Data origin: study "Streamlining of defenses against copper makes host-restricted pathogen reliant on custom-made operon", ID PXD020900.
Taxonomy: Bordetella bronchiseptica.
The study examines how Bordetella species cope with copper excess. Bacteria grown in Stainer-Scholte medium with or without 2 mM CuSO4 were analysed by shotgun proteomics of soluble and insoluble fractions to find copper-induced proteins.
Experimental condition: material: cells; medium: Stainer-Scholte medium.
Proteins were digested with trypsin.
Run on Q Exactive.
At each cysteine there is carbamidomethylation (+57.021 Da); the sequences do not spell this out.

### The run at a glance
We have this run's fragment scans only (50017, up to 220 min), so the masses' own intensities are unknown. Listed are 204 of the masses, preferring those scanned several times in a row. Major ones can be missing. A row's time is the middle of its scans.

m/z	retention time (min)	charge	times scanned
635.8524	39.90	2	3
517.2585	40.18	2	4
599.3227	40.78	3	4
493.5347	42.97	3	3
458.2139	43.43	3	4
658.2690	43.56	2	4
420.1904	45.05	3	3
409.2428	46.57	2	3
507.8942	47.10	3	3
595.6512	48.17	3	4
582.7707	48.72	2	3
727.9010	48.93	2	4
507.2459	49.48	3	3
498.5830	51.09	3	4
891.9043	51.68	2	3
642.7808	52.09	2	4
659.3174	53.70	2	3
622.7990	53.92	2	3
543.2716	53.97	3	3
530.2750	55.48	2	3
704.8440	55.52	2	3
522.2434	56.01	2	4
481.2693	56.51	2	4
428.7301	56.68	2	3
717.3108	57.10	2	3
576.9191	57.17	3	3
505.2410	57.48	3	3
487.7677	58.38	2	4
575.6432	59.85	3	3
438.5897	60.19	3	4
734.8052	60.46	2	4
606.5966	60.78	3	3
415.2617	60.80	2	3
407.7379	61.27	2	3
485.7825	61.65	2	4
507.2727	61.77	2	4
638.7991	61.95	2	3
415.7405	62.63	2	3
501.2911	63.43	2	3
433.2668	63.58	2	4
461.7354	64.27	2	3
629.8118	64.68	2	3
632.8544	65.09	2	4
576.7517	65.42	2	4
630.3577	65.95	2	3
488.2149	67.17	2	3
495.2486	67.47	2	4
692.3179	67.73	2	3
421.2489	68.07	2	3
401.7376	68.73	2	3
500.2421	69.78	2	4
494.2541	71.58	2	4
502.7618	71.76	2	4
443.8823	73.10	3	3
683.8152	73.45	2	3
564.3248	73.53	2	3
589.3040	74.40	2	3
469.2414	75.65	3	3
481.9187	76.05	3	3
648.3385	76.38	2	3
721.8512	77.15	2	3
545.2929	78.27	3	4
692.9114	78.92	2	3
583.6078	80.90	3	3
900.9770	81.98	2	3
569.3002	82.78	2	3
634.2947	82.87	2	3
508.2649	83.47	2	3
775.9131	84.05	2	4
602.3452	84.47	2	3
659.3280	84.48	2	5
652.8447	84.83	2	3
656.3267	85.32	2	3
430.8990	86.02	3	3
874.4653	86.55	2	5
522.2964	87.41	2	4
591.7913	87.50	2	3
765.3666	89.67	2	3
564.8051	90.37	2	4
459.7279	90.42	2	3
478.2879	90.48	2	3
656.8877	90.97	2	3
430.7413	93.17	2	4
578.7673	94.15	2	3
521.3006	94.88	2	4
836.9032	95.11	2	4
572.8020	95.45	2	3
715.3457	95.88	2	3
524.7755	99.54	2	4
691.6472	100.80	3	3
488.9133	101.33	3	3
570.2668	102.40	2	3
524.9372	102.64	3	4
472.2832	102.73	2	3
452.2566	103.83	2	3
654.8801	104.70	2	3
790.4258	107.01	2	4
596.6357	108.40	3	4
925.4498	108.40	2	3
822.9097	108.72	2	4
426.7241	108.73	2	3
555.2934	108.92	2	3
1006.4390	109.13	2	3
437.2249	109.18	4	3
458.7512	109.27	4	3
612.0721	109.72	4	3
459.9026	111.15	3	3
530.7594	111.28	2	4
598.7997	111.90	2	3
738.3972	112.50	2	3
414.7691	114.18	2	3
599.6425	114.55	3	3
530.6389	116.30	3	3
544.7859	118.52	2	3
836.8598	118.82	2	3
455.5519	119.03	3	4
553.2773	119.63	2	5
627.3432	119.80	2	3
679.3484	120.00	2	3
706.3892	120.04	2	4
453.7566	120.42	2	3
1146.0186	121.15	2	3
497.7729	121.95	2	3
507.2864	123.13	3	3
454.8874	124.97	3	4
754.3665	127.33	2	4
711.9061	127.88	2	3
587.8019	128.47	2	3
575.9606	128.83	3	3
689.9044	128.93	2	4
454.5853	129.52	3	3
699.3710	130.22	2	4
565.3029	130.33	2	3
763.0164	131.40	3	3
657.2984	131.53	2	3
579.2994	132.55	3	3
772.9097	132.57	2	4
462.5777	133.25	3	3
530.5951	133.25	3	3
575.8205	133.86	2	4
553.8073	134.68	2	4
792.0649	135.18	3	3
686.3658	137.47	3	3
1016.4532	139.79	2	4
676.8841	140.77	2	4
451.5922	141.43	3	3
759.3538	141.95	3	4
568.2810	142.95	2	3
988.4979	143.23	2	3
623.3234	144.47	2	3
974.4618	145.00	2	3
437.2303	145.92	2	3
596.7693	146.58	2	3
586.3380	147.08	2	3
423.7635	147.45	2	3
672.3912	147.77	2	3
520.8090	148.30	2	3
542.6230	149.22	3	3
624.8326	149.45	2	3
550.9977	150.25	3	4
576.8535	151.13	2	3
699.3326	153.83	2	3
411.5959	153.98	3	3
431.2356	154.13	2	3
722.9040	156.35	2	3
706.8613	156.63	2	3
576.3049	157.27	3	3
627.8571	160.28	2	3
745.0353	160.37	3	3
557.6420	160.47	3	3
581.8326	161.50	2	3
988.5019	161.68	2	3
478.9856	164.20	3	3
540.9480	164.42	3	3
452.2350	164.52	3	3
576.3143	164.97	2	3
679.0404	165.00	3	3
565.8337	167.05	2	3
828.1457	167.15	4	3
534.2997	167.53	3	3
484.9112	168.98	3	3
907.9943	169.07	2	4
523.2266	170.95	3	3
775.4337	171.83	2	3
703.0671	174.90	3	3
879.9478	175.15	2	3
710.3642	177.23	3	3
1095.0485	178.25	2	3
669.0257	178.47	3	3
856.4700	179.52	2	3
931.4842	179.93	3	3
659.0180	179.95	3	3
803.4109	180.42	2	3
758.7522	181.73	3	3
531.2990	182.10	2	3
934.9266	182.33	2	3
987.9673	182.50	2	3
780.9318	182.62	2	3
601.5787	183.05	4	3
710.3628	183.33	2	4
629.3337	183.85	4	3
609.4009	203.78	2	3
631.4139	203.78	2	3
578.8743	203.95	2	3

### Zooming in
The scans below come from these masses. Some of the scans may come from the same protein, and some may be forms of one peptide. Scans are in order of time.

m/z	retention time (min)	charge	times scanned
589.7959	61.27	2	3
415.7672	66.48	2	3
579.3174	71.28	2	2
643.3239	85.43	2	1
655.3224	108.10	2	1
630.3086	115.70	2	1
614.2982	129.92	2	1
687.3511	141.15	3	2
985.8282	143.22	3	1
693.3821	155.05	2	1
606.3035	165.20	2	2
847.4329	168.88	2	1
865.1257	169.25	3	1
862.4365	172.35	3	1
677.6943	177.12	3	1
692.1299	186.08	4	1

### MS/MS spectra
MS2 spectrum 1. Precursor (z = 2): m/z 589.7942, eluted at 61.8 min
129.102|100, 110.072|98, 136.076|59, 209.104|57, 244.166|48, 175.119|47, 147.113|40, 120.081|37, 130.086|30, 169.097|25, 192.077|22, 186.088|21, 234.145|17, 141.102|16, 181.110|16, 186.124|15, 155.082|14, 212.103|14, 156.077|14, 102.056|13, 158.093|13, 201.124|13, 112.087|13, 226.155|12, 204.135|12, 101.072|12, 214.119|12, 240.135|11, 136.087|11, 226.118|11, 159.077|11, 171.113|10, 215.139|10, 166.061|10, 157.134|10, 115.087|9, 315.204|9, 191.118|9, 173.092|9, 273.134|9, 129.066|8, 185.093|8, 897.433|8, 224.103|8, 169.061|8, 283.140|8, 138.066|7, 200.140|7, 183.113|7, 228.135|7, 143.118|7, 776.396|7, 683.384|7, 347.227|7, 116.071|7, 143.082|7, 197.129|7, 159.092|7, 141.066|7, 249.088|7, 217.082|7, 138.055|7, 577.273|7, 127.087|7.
Fragment assignments: y1 +K 147.11, y2 +P 244.17, y3 +A 315.20, b2 +AH 209.10, y1-H2O 129.10, y1-NH3 130.09, y2-H2O 226.16, a2 181.11, imm. E 102.06, imm. H 110.07, imm. Y 136.08
Sequence: AHLSEYYAPK
Reliability: 90%
From: Cytochrome b (L490_4694, A0ABR4RKR1)

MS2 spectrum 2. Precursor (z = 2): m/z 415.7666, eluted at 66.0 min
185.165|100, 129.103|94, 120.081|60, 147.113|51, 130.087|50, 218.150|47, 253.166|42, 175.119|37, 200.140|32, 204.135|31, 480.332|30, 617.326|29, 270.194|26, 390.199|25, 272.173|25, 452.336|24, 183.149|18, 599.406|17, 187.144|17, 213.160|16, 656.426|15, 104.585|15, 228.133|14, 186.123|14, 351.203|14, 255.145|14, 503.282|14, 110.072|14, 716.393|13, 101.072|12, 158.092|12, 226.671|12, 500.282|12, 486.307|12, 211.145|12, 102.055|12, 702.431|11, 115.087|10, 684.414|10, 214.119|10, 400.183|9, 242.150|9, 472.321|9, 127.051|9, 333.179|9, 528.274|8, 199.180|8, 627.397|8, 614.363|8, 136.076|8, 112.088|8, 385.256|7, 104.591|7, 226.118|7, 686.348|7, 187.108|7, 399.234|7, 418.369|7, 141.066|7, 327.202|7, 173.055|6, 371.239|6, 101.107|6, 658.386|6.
Fragment assignments: y1 +K 147.11, y2 +G 204.14, y3 +F 351.20, b2 +LR 270.19, b4 +PI 480.33, b5 +F 627.40, b6 +G 684.41, y1-H2O 129.10, y1-NH3 130.09, y2-H2O 186.12, y2-NH3 187.11, b2-NH3 253.17, a4 452.34, a5 599.41, a6 656.43, imm. K 101.11, imm. R-NH3 112.09, imm. F 120.08
Sequence: LRPIFGK
Reliability: 95%
From: SWIB/MDM2 domain protein (L490_4028, A0ABR4RBQ7)
Probably co-isolated: LVNIGDAK, 2+, precursor 415.24. Ions: b2 213.16, y2 218.15, b3 327.20, y3 333.18, y4 390.20, y5 503.28, y6 617.33, y7 716.39

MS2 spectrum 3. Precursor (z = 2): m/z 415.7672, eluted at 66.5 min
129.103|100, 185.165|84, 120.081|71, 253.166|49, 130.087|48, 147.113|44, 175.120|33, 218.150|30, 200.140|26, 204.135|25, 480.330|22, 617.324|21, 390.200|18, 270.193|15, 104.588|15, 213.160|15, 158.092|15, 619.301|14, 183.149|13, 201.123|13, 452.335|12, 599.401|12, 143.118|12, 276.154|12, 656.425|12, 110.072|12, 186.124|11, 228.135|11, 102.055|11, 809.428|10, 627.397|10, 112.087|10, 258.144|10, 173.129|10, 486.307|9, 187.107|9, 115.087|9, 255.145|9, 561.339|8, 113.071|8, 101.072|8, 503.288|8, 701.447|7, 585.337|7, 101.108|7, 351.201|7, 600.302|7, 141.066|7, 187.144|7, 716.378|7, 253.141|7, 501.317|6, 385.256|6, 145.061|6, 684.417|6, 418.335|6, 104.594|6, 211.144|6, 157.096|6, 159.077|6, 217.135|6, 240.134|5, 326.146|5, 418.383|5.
Same precursor as scan 2. Recurring here: scan 2's b2, b4, b5, b6, y1, y2 and y3.
Fragment assignments: y1 +K 147.11, y2 +G 204.14, y3 +F 351.20, y5 +PI 561.34, b2 +LR 270.19, b4 +PI 480.33, b5 +F 627.40, b6 +G 684.42, y1-H2O 129.10, y1-NH3 130.09, y2-H2O 186.12, y2-NH3 187.11, b2-NH3 253.17, a4 452.34, a5 599.40, a6 656.43, imm. K 101.11, imm. R-NH3 112.09, imm. F 120.08
Sequence: LRPIFGK
Reliability: 95%
From: SWIB/MDM2 domain protein (L490_4028, A0ABR4RBQ7)

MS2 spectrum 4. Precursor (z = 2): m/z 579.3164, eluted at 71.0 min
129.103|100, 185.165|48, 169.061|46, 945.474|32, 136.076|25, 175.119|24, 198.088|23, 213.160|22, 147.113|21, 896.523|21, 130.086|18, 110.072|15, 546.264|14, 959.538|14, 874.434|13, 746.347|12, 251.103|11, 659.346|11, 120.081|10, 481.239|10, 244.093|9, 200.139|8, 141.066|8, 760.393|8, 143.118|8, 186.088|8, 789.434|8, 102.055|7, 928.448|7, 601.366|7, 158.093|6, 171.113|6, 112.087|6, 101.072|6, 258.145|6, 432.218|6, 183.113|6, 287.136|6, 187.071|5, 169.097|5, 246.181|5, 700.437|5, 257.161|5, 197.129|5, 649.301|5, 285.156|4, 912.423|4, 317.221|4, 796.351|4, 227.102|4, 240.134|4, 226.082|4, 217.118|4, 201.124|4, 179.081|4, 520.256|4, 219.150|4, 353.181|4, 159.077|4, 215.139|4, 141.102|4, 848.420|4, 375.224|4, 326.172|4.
Fragment assignments: y1 +R 175.12, y4 +AGE 432.22, y5 +N 546.26, y6 +I 659.35, y7 +T 760.39, y8 +N 874.43, y9 +A 945.47, b2 +LV 213.16, y1-NH3 158.09, y2-NH3 287.14, y9-NH3 928.45, a2 185.17, internal VAN 285.16, imm. E 102.06, imm. R-NH3 112.09
Sequence: LVANTINAGER
Reliability: 99%
From: Phosphoenolpyruvate-protein phosphotransferase (ptsP, A0ABR4RDI8)
Probably co-isolated: AKGIEITAVEK, 2+, precursor 579.84. Ions: y1 147.11, b2 200.14, b3 257.16, y3 375.22, y7 789.43, y9 959.54

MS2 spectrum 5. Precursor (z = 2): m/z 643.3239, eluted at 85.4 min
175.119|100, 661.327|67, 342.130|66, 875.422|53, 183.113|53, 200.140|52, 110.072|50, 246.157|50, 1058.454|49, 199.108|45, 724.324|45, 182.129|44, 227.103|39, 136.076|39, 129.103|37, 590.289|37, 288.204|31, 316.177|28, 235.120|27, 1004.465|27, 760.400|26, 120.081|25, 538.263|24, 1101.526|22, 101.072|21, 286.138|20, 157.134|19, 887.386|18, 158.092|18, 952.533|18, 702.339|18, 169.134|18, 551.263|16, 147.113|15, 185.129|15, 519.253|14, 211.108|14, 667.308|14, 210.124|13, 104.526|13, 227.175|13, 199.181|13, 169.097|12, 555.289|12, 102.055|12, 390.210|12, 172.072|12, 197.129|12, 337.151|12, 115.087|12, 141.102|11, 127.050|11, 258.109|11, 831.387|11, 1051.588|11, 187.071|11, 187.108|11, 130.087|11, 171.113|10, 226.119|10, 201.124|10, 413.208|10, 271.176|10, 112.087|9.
Fragment assignments: y1 +R 175.12, y3 +SQ 390.21, y4 +E 519.25, y5 +A 590.29, y6 +A 661.33, y7 +V 760.40, y8 +D 875.42, y9 +E 1004.47, y10 +P 1101.53, y10++ 551.26, b2 +IA 185.13, y1-NH3 158.09, a2 157.13, internal DVA 286.14, internal PED 342.13, imm. Q 101.07, imm. E 102.06, imm. R-NH3 112.09
Sequence: IAPEDVAAESQR
Reliability: 99%
From: Phosphoenolpyruvate-protein phosphotransferase (ptsP, A0ABR4RDI8)
Probably co-isolated: QVGNYGESFER, 2+, precursor 643.29. Ions: y4 538.26, y5 667.31, y6 724.32, y7 887.39, y9 1058.45

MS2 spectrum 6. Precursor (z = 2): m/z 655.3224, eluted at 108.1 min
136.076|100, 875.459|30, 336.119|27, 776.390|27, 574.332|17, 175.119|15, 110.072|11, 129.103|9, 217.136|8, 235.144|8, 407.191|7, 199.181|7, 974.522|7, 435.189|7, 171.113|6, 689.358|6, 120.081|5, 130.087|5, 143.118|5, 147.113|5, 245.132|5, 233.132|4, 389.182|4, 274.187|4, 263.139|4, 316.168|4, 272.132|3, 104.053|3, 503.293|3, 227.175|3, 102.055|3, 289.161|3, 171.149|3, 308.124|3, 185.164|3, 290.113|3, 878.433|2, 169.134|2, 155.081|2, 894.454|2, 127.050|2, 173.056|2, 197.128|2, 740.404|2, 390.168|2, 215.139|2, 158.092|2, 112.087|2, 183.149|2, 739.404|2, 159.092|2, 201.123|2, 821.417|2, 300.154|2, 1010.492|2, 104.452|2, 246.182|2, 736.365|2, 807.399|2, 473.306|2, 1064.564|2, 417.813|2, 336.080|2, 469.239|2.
Fragment assignments: y1 +R 175.12, y2 +N 289.16, y4 +TL 503.29, y5 +A 574.33, y6 +D 689.36, y7 +S 776.39, y8 +V 875.46, y9 +V 974.52, b2 +GD 173.06, b3 +Y 336.12, b4 +V 435.19, y1-NH3 158.09, y2-NH3 272.13, a3 308.12, a4 407.19, internal TL-H2O 197.13, internal TL 215.14, internal YV-CO 235.14, internal YV 263.14, imm. R-NH3 112.09, imm. Y 136.08
Sequence: GDYVVSDATLNR
Reliability: 99%
From: Cytochrome b (L490_4694, A0ABR4RKR1)
Probably co-isolated: VAEMAASYPDVR, 2+, precursor 654.82. Ions: b2 171.11, y2 274.19, b3 300.15, y6 736.37, y7 807.40, y8 878.43

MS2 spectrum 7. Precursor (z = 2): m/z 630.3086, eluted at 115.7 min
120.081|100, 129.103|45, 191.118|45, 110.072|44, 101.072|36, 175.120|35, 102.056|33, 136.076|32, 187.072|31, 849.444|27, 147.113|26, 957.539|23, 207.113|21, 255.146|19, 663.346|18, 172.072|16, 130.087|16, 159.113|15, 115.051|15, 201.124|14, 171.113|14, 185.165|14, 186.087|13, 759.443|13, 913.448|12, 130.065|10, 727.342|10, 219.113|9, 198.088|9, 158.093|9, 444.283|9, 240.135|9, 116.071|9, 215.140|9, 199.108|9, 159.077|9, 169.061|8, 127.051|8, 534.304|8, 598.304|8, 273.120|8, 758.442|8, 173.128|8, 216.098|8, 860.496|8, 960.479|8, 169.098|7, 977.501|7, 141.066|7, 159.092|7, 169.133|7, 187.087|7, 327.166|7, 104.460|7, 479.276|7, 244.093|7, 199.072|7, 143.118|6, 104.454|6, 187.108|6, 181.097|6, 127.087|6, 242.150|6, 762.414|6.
Fragment assignments: y1 +R 175.12, y4 +YIM[+15.9949] 598.30, y5 +E 727.34, y7 +SV 913.45, b2 +AF 219.11, y1-NH3 158.09, y4-CH4SO 534.30, y5-CH4SO 663.35, y6-CH4SO 762.41, y7-CH4SO 849.44, a2 191.12, imm. Q 101.07, imm. E 102.06, imm. F 120.08, imm. Y 136.08
Sequence: AFQSVEYIM[+15.9949]R
Reliability: 99%
From: Cytochrome b (L490_4694, A0ABR4RKR1)

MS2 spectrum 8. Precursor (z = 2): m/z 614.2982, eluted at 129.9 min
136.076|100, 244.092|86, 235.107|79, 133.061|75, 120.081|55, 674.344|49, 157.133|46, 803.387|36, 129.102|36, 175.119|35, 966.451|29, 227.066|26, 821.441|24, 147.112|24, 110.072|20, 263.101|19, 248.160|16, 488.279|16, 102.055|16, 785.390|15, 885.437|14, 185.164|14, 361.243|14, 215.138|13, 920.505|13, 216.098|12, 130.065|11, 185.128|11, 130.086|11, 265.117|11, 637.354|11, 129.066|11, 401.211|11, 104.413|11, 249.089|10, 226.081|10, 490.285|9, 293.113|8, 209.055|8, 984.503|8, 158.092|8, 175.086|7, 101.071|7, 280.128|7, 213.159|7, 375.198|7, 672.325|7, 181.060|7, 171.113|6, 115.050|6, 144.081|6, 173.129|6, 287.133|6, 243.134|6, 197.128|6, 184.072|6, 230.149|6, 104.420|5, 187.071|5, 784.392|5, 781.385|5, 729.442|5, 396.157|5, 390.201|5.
Fragment assignments: y1 +K 147.11, y2 +T 248.16, y3 +L 361.24, y4 +E 490.29, y5 +F 637.35, y6 +M[+15.9949] 784.39, y7 +T 885.44, y8 +V 984.50, b2 +DQ 244.09, y1-H2O 129.10, y1-NH3 130.09, y2-H2O 230.15, y7-CH4SO 821.44, y8-CH4SO 920.51, b2-H2O 226.08, b2-NH3 227.07, a2 216.10, internal FEL 390.20, internal TM[+15.9949]F 396.16, imm. Q 101.07, imm. E 102.06, imm. F 120.08
Sequence: DQVTM[+15.9949]FELTK
Reliability: 99%
From: SWIB/MDM2 domain protein (L490_4028, A0ABR4RBQ7)
Probably co-isolated: DFYEGELAER, 2+, precursor 614.78. Ions: y1 175.12, b2 263.10, y3 375.20, y4 488.28, y6 674.34, y7 803.39, y8 966.45

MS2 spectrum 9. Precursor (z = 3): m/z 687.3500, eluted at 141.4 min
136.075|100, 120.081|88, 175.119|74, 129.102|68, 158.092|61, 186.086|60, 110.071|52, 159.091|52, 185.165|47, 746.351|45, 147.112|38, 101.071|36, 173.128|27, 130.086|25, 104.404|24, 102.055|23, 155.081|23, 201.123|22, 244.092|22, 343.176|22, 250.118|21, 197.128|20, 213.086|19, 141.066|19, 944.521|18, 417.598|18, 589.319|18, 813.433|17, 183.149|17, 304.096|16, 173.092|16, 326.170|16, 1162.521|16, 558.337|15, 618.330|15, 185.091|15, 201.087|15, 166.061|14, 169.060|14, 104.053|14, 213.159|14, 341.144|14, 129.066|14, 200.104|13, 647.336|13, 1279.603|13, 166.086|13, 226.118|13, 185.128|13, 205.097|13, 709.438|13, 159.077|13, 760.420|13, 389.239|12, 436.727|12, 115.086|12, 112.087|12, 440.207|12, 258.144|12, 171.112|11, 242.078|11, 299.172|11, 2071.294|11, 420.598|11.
Fragment assignments: none
Sequence: unidentified

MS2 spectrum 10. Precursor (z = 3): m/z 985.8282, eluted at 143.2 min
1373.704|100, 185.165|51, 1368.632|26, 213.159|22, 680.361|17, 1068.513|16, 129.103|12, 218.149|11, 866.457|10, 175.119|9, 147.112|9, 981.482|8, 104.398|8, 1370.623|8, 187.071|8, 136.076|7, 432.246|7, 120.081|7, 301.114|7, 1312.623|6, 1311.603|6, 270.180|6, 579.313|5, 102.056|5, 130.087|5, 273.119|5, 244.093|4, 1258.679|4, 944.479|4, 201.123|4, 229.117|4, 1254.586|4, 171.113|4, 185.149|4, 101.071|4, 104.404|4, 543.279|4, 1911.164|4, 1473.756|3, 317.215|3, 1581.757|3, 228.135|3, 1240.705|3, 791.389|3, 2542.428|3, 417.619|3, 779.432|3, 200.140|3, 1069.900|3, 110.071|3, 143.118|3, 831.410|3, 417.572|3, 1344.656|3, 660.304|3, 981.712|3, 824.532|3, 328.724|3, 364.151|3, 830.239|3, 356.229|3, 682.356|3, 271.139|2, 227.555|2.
Fragment assignments: none
Sequence: unidentified

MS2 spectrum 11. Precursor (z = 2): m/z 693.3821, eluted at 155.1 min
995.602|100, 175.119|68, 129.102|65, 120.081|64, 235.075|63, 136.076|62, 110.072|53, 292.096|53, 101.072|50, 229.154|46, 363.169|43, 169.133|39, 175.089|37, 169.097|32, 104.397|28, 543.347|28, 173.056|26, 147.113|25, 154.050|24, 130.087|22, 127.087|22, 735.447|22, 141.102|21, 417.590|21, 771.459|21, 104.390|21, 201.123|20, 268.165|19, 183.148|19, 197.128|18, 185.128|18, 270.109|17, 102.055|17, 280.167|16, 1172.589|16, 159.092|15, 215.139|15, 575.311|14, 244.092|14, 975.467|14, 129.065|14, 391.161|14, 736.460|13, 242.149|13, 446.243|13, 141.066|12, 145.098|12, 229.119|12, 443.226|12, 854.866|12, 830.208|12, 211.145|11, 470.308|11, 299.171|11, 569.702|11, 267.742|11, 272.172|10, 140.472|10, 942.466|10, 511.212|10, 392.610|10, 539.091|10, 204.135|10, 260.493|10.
Fragment assignments: none
Sequence: no confident match

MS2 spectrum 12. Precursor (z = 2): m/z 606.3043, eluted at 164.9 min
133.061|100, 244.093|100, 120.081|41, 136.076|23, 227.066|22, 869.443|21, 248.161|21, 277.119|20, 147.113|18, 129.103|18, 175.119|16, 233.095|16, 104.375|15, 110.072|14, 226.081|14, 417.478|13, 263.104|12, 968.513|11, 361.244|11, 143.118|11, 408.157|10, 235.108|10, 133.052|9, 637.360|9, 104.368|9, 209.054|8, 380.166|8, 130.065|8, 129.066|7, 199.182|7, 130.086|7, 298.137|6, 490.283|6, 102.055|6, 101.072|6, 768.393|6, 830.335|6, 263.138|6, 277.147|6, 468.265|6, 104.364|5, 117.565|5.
Against scan 8, this peptide measures about 15.99 Da lighter. Shared peaks include that scan's b2, y1, y2, y3, y4 and y5. Moved by the same mass: scan 8's y6 to 768.39, y7 to 869.44, y8 to 968.51.
Fragment assignments: y1 +K 147.11, y2 +T 248.16, y3 +L 361.24, y4 +E 490.28, y5 +F 637.36, y6 +M 768.39, y7 +T 869.44, y8 +V 968.51, b2 +DQ 244.09, y1-H2O 129.10, y1-NH3 130.09, b2-H2O 226.08, b2-NH3 227.07, internal TM 233.10, internal FE 277.12, internal TMF 380.17, internal MFE 408.16, imm. Q 101.07, imm. E 102.06, imm. F 120.08
Sequence: DQVTMFELTK
Reliability: 99%
From: SWIB/MDM2 domain protein (L490_4028, A0ABR4RBQ7)

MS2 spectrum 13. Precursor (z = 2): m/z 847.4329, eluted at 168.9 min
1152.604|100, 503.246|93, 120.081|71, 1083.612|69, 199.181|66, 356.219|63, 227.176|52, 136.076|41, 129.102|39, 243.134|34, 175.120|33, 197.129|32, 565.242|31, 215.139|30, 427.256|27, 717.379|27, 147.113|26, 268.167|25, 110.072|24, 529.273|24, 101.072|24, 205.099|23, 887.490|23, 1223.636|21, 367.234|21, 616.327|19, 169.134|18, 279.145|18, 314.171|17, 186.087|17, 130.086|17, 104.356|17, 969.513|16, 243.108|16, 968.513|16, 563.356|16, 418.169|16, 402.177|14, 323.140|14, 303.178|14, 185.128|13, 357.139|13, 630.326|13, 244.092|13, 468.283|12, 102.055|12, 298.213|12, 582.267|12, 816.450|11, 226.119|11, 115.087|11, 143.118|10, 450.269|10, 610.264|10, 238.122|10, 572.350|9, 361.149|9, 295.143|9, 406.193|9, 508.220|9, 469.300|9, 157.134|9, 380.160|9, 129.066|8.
Fragment assignments: none
Sequence: no confident match

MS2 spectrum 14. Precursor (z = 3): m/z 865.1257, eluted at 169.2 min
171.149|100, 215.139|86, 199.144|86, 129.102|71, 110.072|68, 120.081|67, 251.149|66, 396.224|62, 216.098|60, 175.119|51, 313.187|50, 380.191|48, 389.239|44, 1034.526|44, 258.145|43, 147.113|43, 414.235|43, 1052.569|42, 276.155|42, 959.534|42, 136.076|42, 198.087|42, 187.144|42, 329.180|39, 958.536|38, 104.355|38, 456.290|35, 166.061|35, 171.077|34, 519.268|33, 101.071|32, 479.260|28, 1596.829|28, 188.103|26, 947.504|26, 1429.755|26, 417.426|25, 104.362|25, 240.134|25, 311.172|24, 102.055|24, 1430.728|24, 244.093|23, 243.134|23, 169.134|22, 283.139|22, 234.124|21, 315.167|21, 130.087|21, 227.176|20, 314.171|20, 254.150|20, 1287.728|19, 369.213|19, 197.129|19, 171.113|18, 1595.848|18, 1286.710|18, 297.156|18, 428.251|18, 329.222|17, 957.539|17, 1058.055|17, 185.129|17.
Fragment assignments: y1 +R 175.12, y4 +PIA 456.29, y9 1052.57, y14 1595.85, b2 +LH 251.15, b3 +E 380.19, b4 +V 479.26, b4++ 240.13, imm. Q 101.07, imm. E 102.06, imm. H 110.07
Sequence: LHEVPGVGHAPTLMTPEQIEPIAR with an M+1 precursor
Reliability: 90%
From: Alpha/beta hydrolase family protein (L490_2088, A0ABR4R9E1)

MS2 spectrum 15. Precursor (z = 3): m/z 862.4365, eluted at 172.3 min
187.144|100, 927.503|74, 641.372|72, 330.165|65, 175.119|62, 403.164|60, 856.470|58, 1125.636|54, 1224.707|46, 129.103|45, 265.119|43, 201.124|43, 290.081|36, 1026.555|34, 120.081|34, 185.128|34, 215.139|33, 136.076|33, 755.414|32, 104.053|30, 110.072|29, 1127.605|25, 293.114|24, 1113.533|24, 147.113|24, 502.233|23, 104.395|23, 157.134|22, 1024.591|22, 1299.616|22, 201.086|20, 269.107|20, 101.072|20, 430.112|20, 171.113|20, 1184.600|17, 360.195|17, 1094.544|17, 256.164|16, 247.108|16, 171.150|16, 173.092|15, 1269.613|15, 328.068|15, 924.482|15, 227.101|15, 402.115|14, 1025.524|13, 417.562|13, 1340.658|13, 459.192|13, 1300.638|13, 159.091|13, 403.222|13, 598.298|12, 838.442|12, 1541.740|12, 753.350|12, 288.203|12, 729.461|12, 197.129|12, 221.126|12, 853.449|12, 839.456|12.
Fragment assignments: y1 +R 175.12, y3 +GQ 360.20, y6 +PAL 641.37, y7 +N 755.41, y8 +T 856.47, y9 +A 927.50, y10 +V 1026.56, y11 +T 1127.61, b2 +TL 215.14, b3 +D 330.17, y8-H2O 838.44, b2-H2O 197.13, b15-H2O 1541.74, a2 187.14, imm. Q 101.07
Sequence: TLDIGADKTLDDEATVATNPALGQR
Reliability: 90%
From: Phosphoenolpyruvate-protein phosphotransferase (ptsP, A0ABR4RDI8)

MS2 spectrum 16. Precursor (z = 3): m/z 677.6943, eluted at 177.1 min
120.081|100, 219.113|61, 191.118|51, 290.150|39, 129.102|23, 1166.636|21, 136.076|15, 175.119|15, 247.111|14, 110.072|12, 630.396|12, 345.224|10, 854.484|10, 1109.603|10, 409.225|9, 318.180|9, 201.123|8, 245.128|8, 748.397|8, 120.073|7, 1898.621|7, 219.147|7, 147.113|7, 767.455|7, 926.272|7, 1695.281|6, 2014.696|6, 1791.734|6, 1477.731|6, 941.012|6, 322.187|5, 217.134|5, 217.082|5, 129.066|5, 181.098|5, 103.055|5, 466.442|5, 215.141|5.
Fragment assignments: y1 +R 175.12, y3 +VA 345.22, y6 +TAI 630.40, y7 +H 767.46, y8 +S 854.48, y11 +GPT 1109.60, y12 +G 1166.64, y15++ +TDL 748.40, b2 +FA 219.11, b3 +A 290.15, a2 191.12, internal VT 201.12, internal TD 217.08, internal AFV 318.18, imm. H 110.07, imm. F 120.08
Sequence: FAAFVTDLGGPTSHTAIVAR
Reliability: 99%
From: Phosphoenolpyruvate-protein phosphotransferase (ptsP, A0ABR4RDI8)

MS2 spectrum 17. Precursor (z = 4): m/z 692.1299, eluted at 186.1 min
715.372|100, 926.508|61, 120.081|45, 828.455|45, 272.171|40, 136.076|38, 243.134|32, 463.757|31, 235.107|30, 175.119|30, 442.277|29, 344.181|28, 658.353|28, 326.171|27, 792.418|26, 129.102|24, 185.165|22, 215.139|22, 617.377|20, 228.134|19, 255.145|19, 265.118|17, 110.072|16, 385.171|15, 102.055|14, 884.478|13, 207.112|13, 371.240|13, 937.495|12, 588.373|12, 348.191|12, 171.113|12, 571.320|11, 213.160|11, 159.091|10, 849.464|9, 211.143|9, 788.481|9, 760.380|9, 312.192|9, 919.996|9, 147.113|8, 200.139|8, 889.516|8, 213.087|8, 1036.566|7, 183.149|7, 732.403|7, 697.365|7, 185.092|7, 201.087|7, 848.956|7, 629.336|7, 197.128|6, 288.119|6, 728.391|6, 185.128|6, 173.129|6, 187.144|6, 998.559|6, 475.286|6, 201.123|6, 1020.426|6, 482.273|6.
Fragment assignments: y1 +R 175.12, y2 +P 272.17, y3 +V 371.24, y4 +A 442.28, y5 +E 571.32, y6 +S 658.35, y7 +G 715.37, y8 +I 828.46, y10 +AV 998.56, b5 482.27, b6 +F 629.34, b7 +M 760.38, b15++ 792.42, b16++ +L 848.96, b17++ +A 884.48, b18++ +A 920.00, b22+++ 732.40, y2-NH3 255.15, y7-H2O 697.37, internal AV 171.11, internal PL-CO 183.15, internal PS 185.09, internal LA 185.13, internal VI-CO 185.17, internal LT-CO 187.14, internal VP 197.13, internal AE 201.09, internal PL 211.14, internal VI 213.16, internal LT 215.14, internal EL 243.13, internal SAE 288.12, internal PLT 312.19, internal PSAE 385.17, imm. E 102.06, imm. F 120.08, b16++ isotope 849.46
Sequence: KPNAAFMKPLTPSAELAAVIGSEAVPR
Reliability: 99%
From: SWIB/MDM2 domain protein (L490_4028, A0ABR4RBQ7)

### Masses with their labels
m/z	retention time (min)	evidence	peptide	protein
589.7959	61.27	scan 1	AHLSEYYAPK	Cytochrome b (A0ABR4RKR1)
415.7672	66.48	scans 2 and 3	LRPIFGK	SWIB/MDM2 domain protein (A0ABR4RBQ7)
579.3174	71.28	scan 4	LVANTINAGER	ptsP
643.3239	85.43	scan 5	IAPEDVAAESQR	ptsP
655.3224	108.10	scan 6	GDYVVSDATLNR	Cytochrome b (A0ABR4RKR1)
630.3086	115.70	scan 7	AFQSVEYIM[+15.9949]R	Cytochrome b (A0ABR4RKR1)
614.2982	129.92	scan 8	DQVTM[+15.9949]FELTK	SWIB/MDM2 domain protein (A0ABR4RBQ7)
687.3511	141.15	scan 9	unlabelled	-
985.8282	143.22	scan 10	unlabelled	-
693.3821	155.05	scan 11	unlabelled	-
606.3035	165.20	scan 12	DQVTMFELTK	SWIB/MDM2 domain protein (A0ABR4RBQ7)
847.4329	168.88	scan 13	unlabelled	-
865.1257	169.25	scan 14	LHEVPGVGHAPTLMTPEQIEPIAR with an M+1 precursor	Alpha/beta hydrolase family protein (A0ABR4R9E1)
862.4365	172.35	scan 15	TLDIGADKTLDDEATVATNPALGQR	ptsP
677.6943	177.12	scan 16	FAAFVTDLGGPTSHTAIVAR	ptsP
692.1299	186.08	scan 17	KPNAAFMKPLTPSAELAAVIGSEAVPR	SWIB/MDM2 domain protein (A0ABR4RBQ7)

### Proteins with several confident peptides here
- Scans 1, 6 and 7: 3 peptides of Cytochrome b (L490_4694, A0ABR4RKR1). These scans cover residues 28-37, 74-83 and 180-191 of its 460 residues.
- Scans 2, 3, 8, 12 and 17: 3 peptides of SWIB/MDM2 domain protein (L490_4028, A0ABR4RBQ7). These scans cover residues 12-38 and 69-85 of its 92 residues.
- Scans 4, 5, 15 and 16: 4 peptides of Phosphoenolpyruvate-protein phosphotransferase (ptsP, A0ABR4RDI8). These scans cover residues 25-36, 174-193, 331-355 and 481-491 of its 564 residues.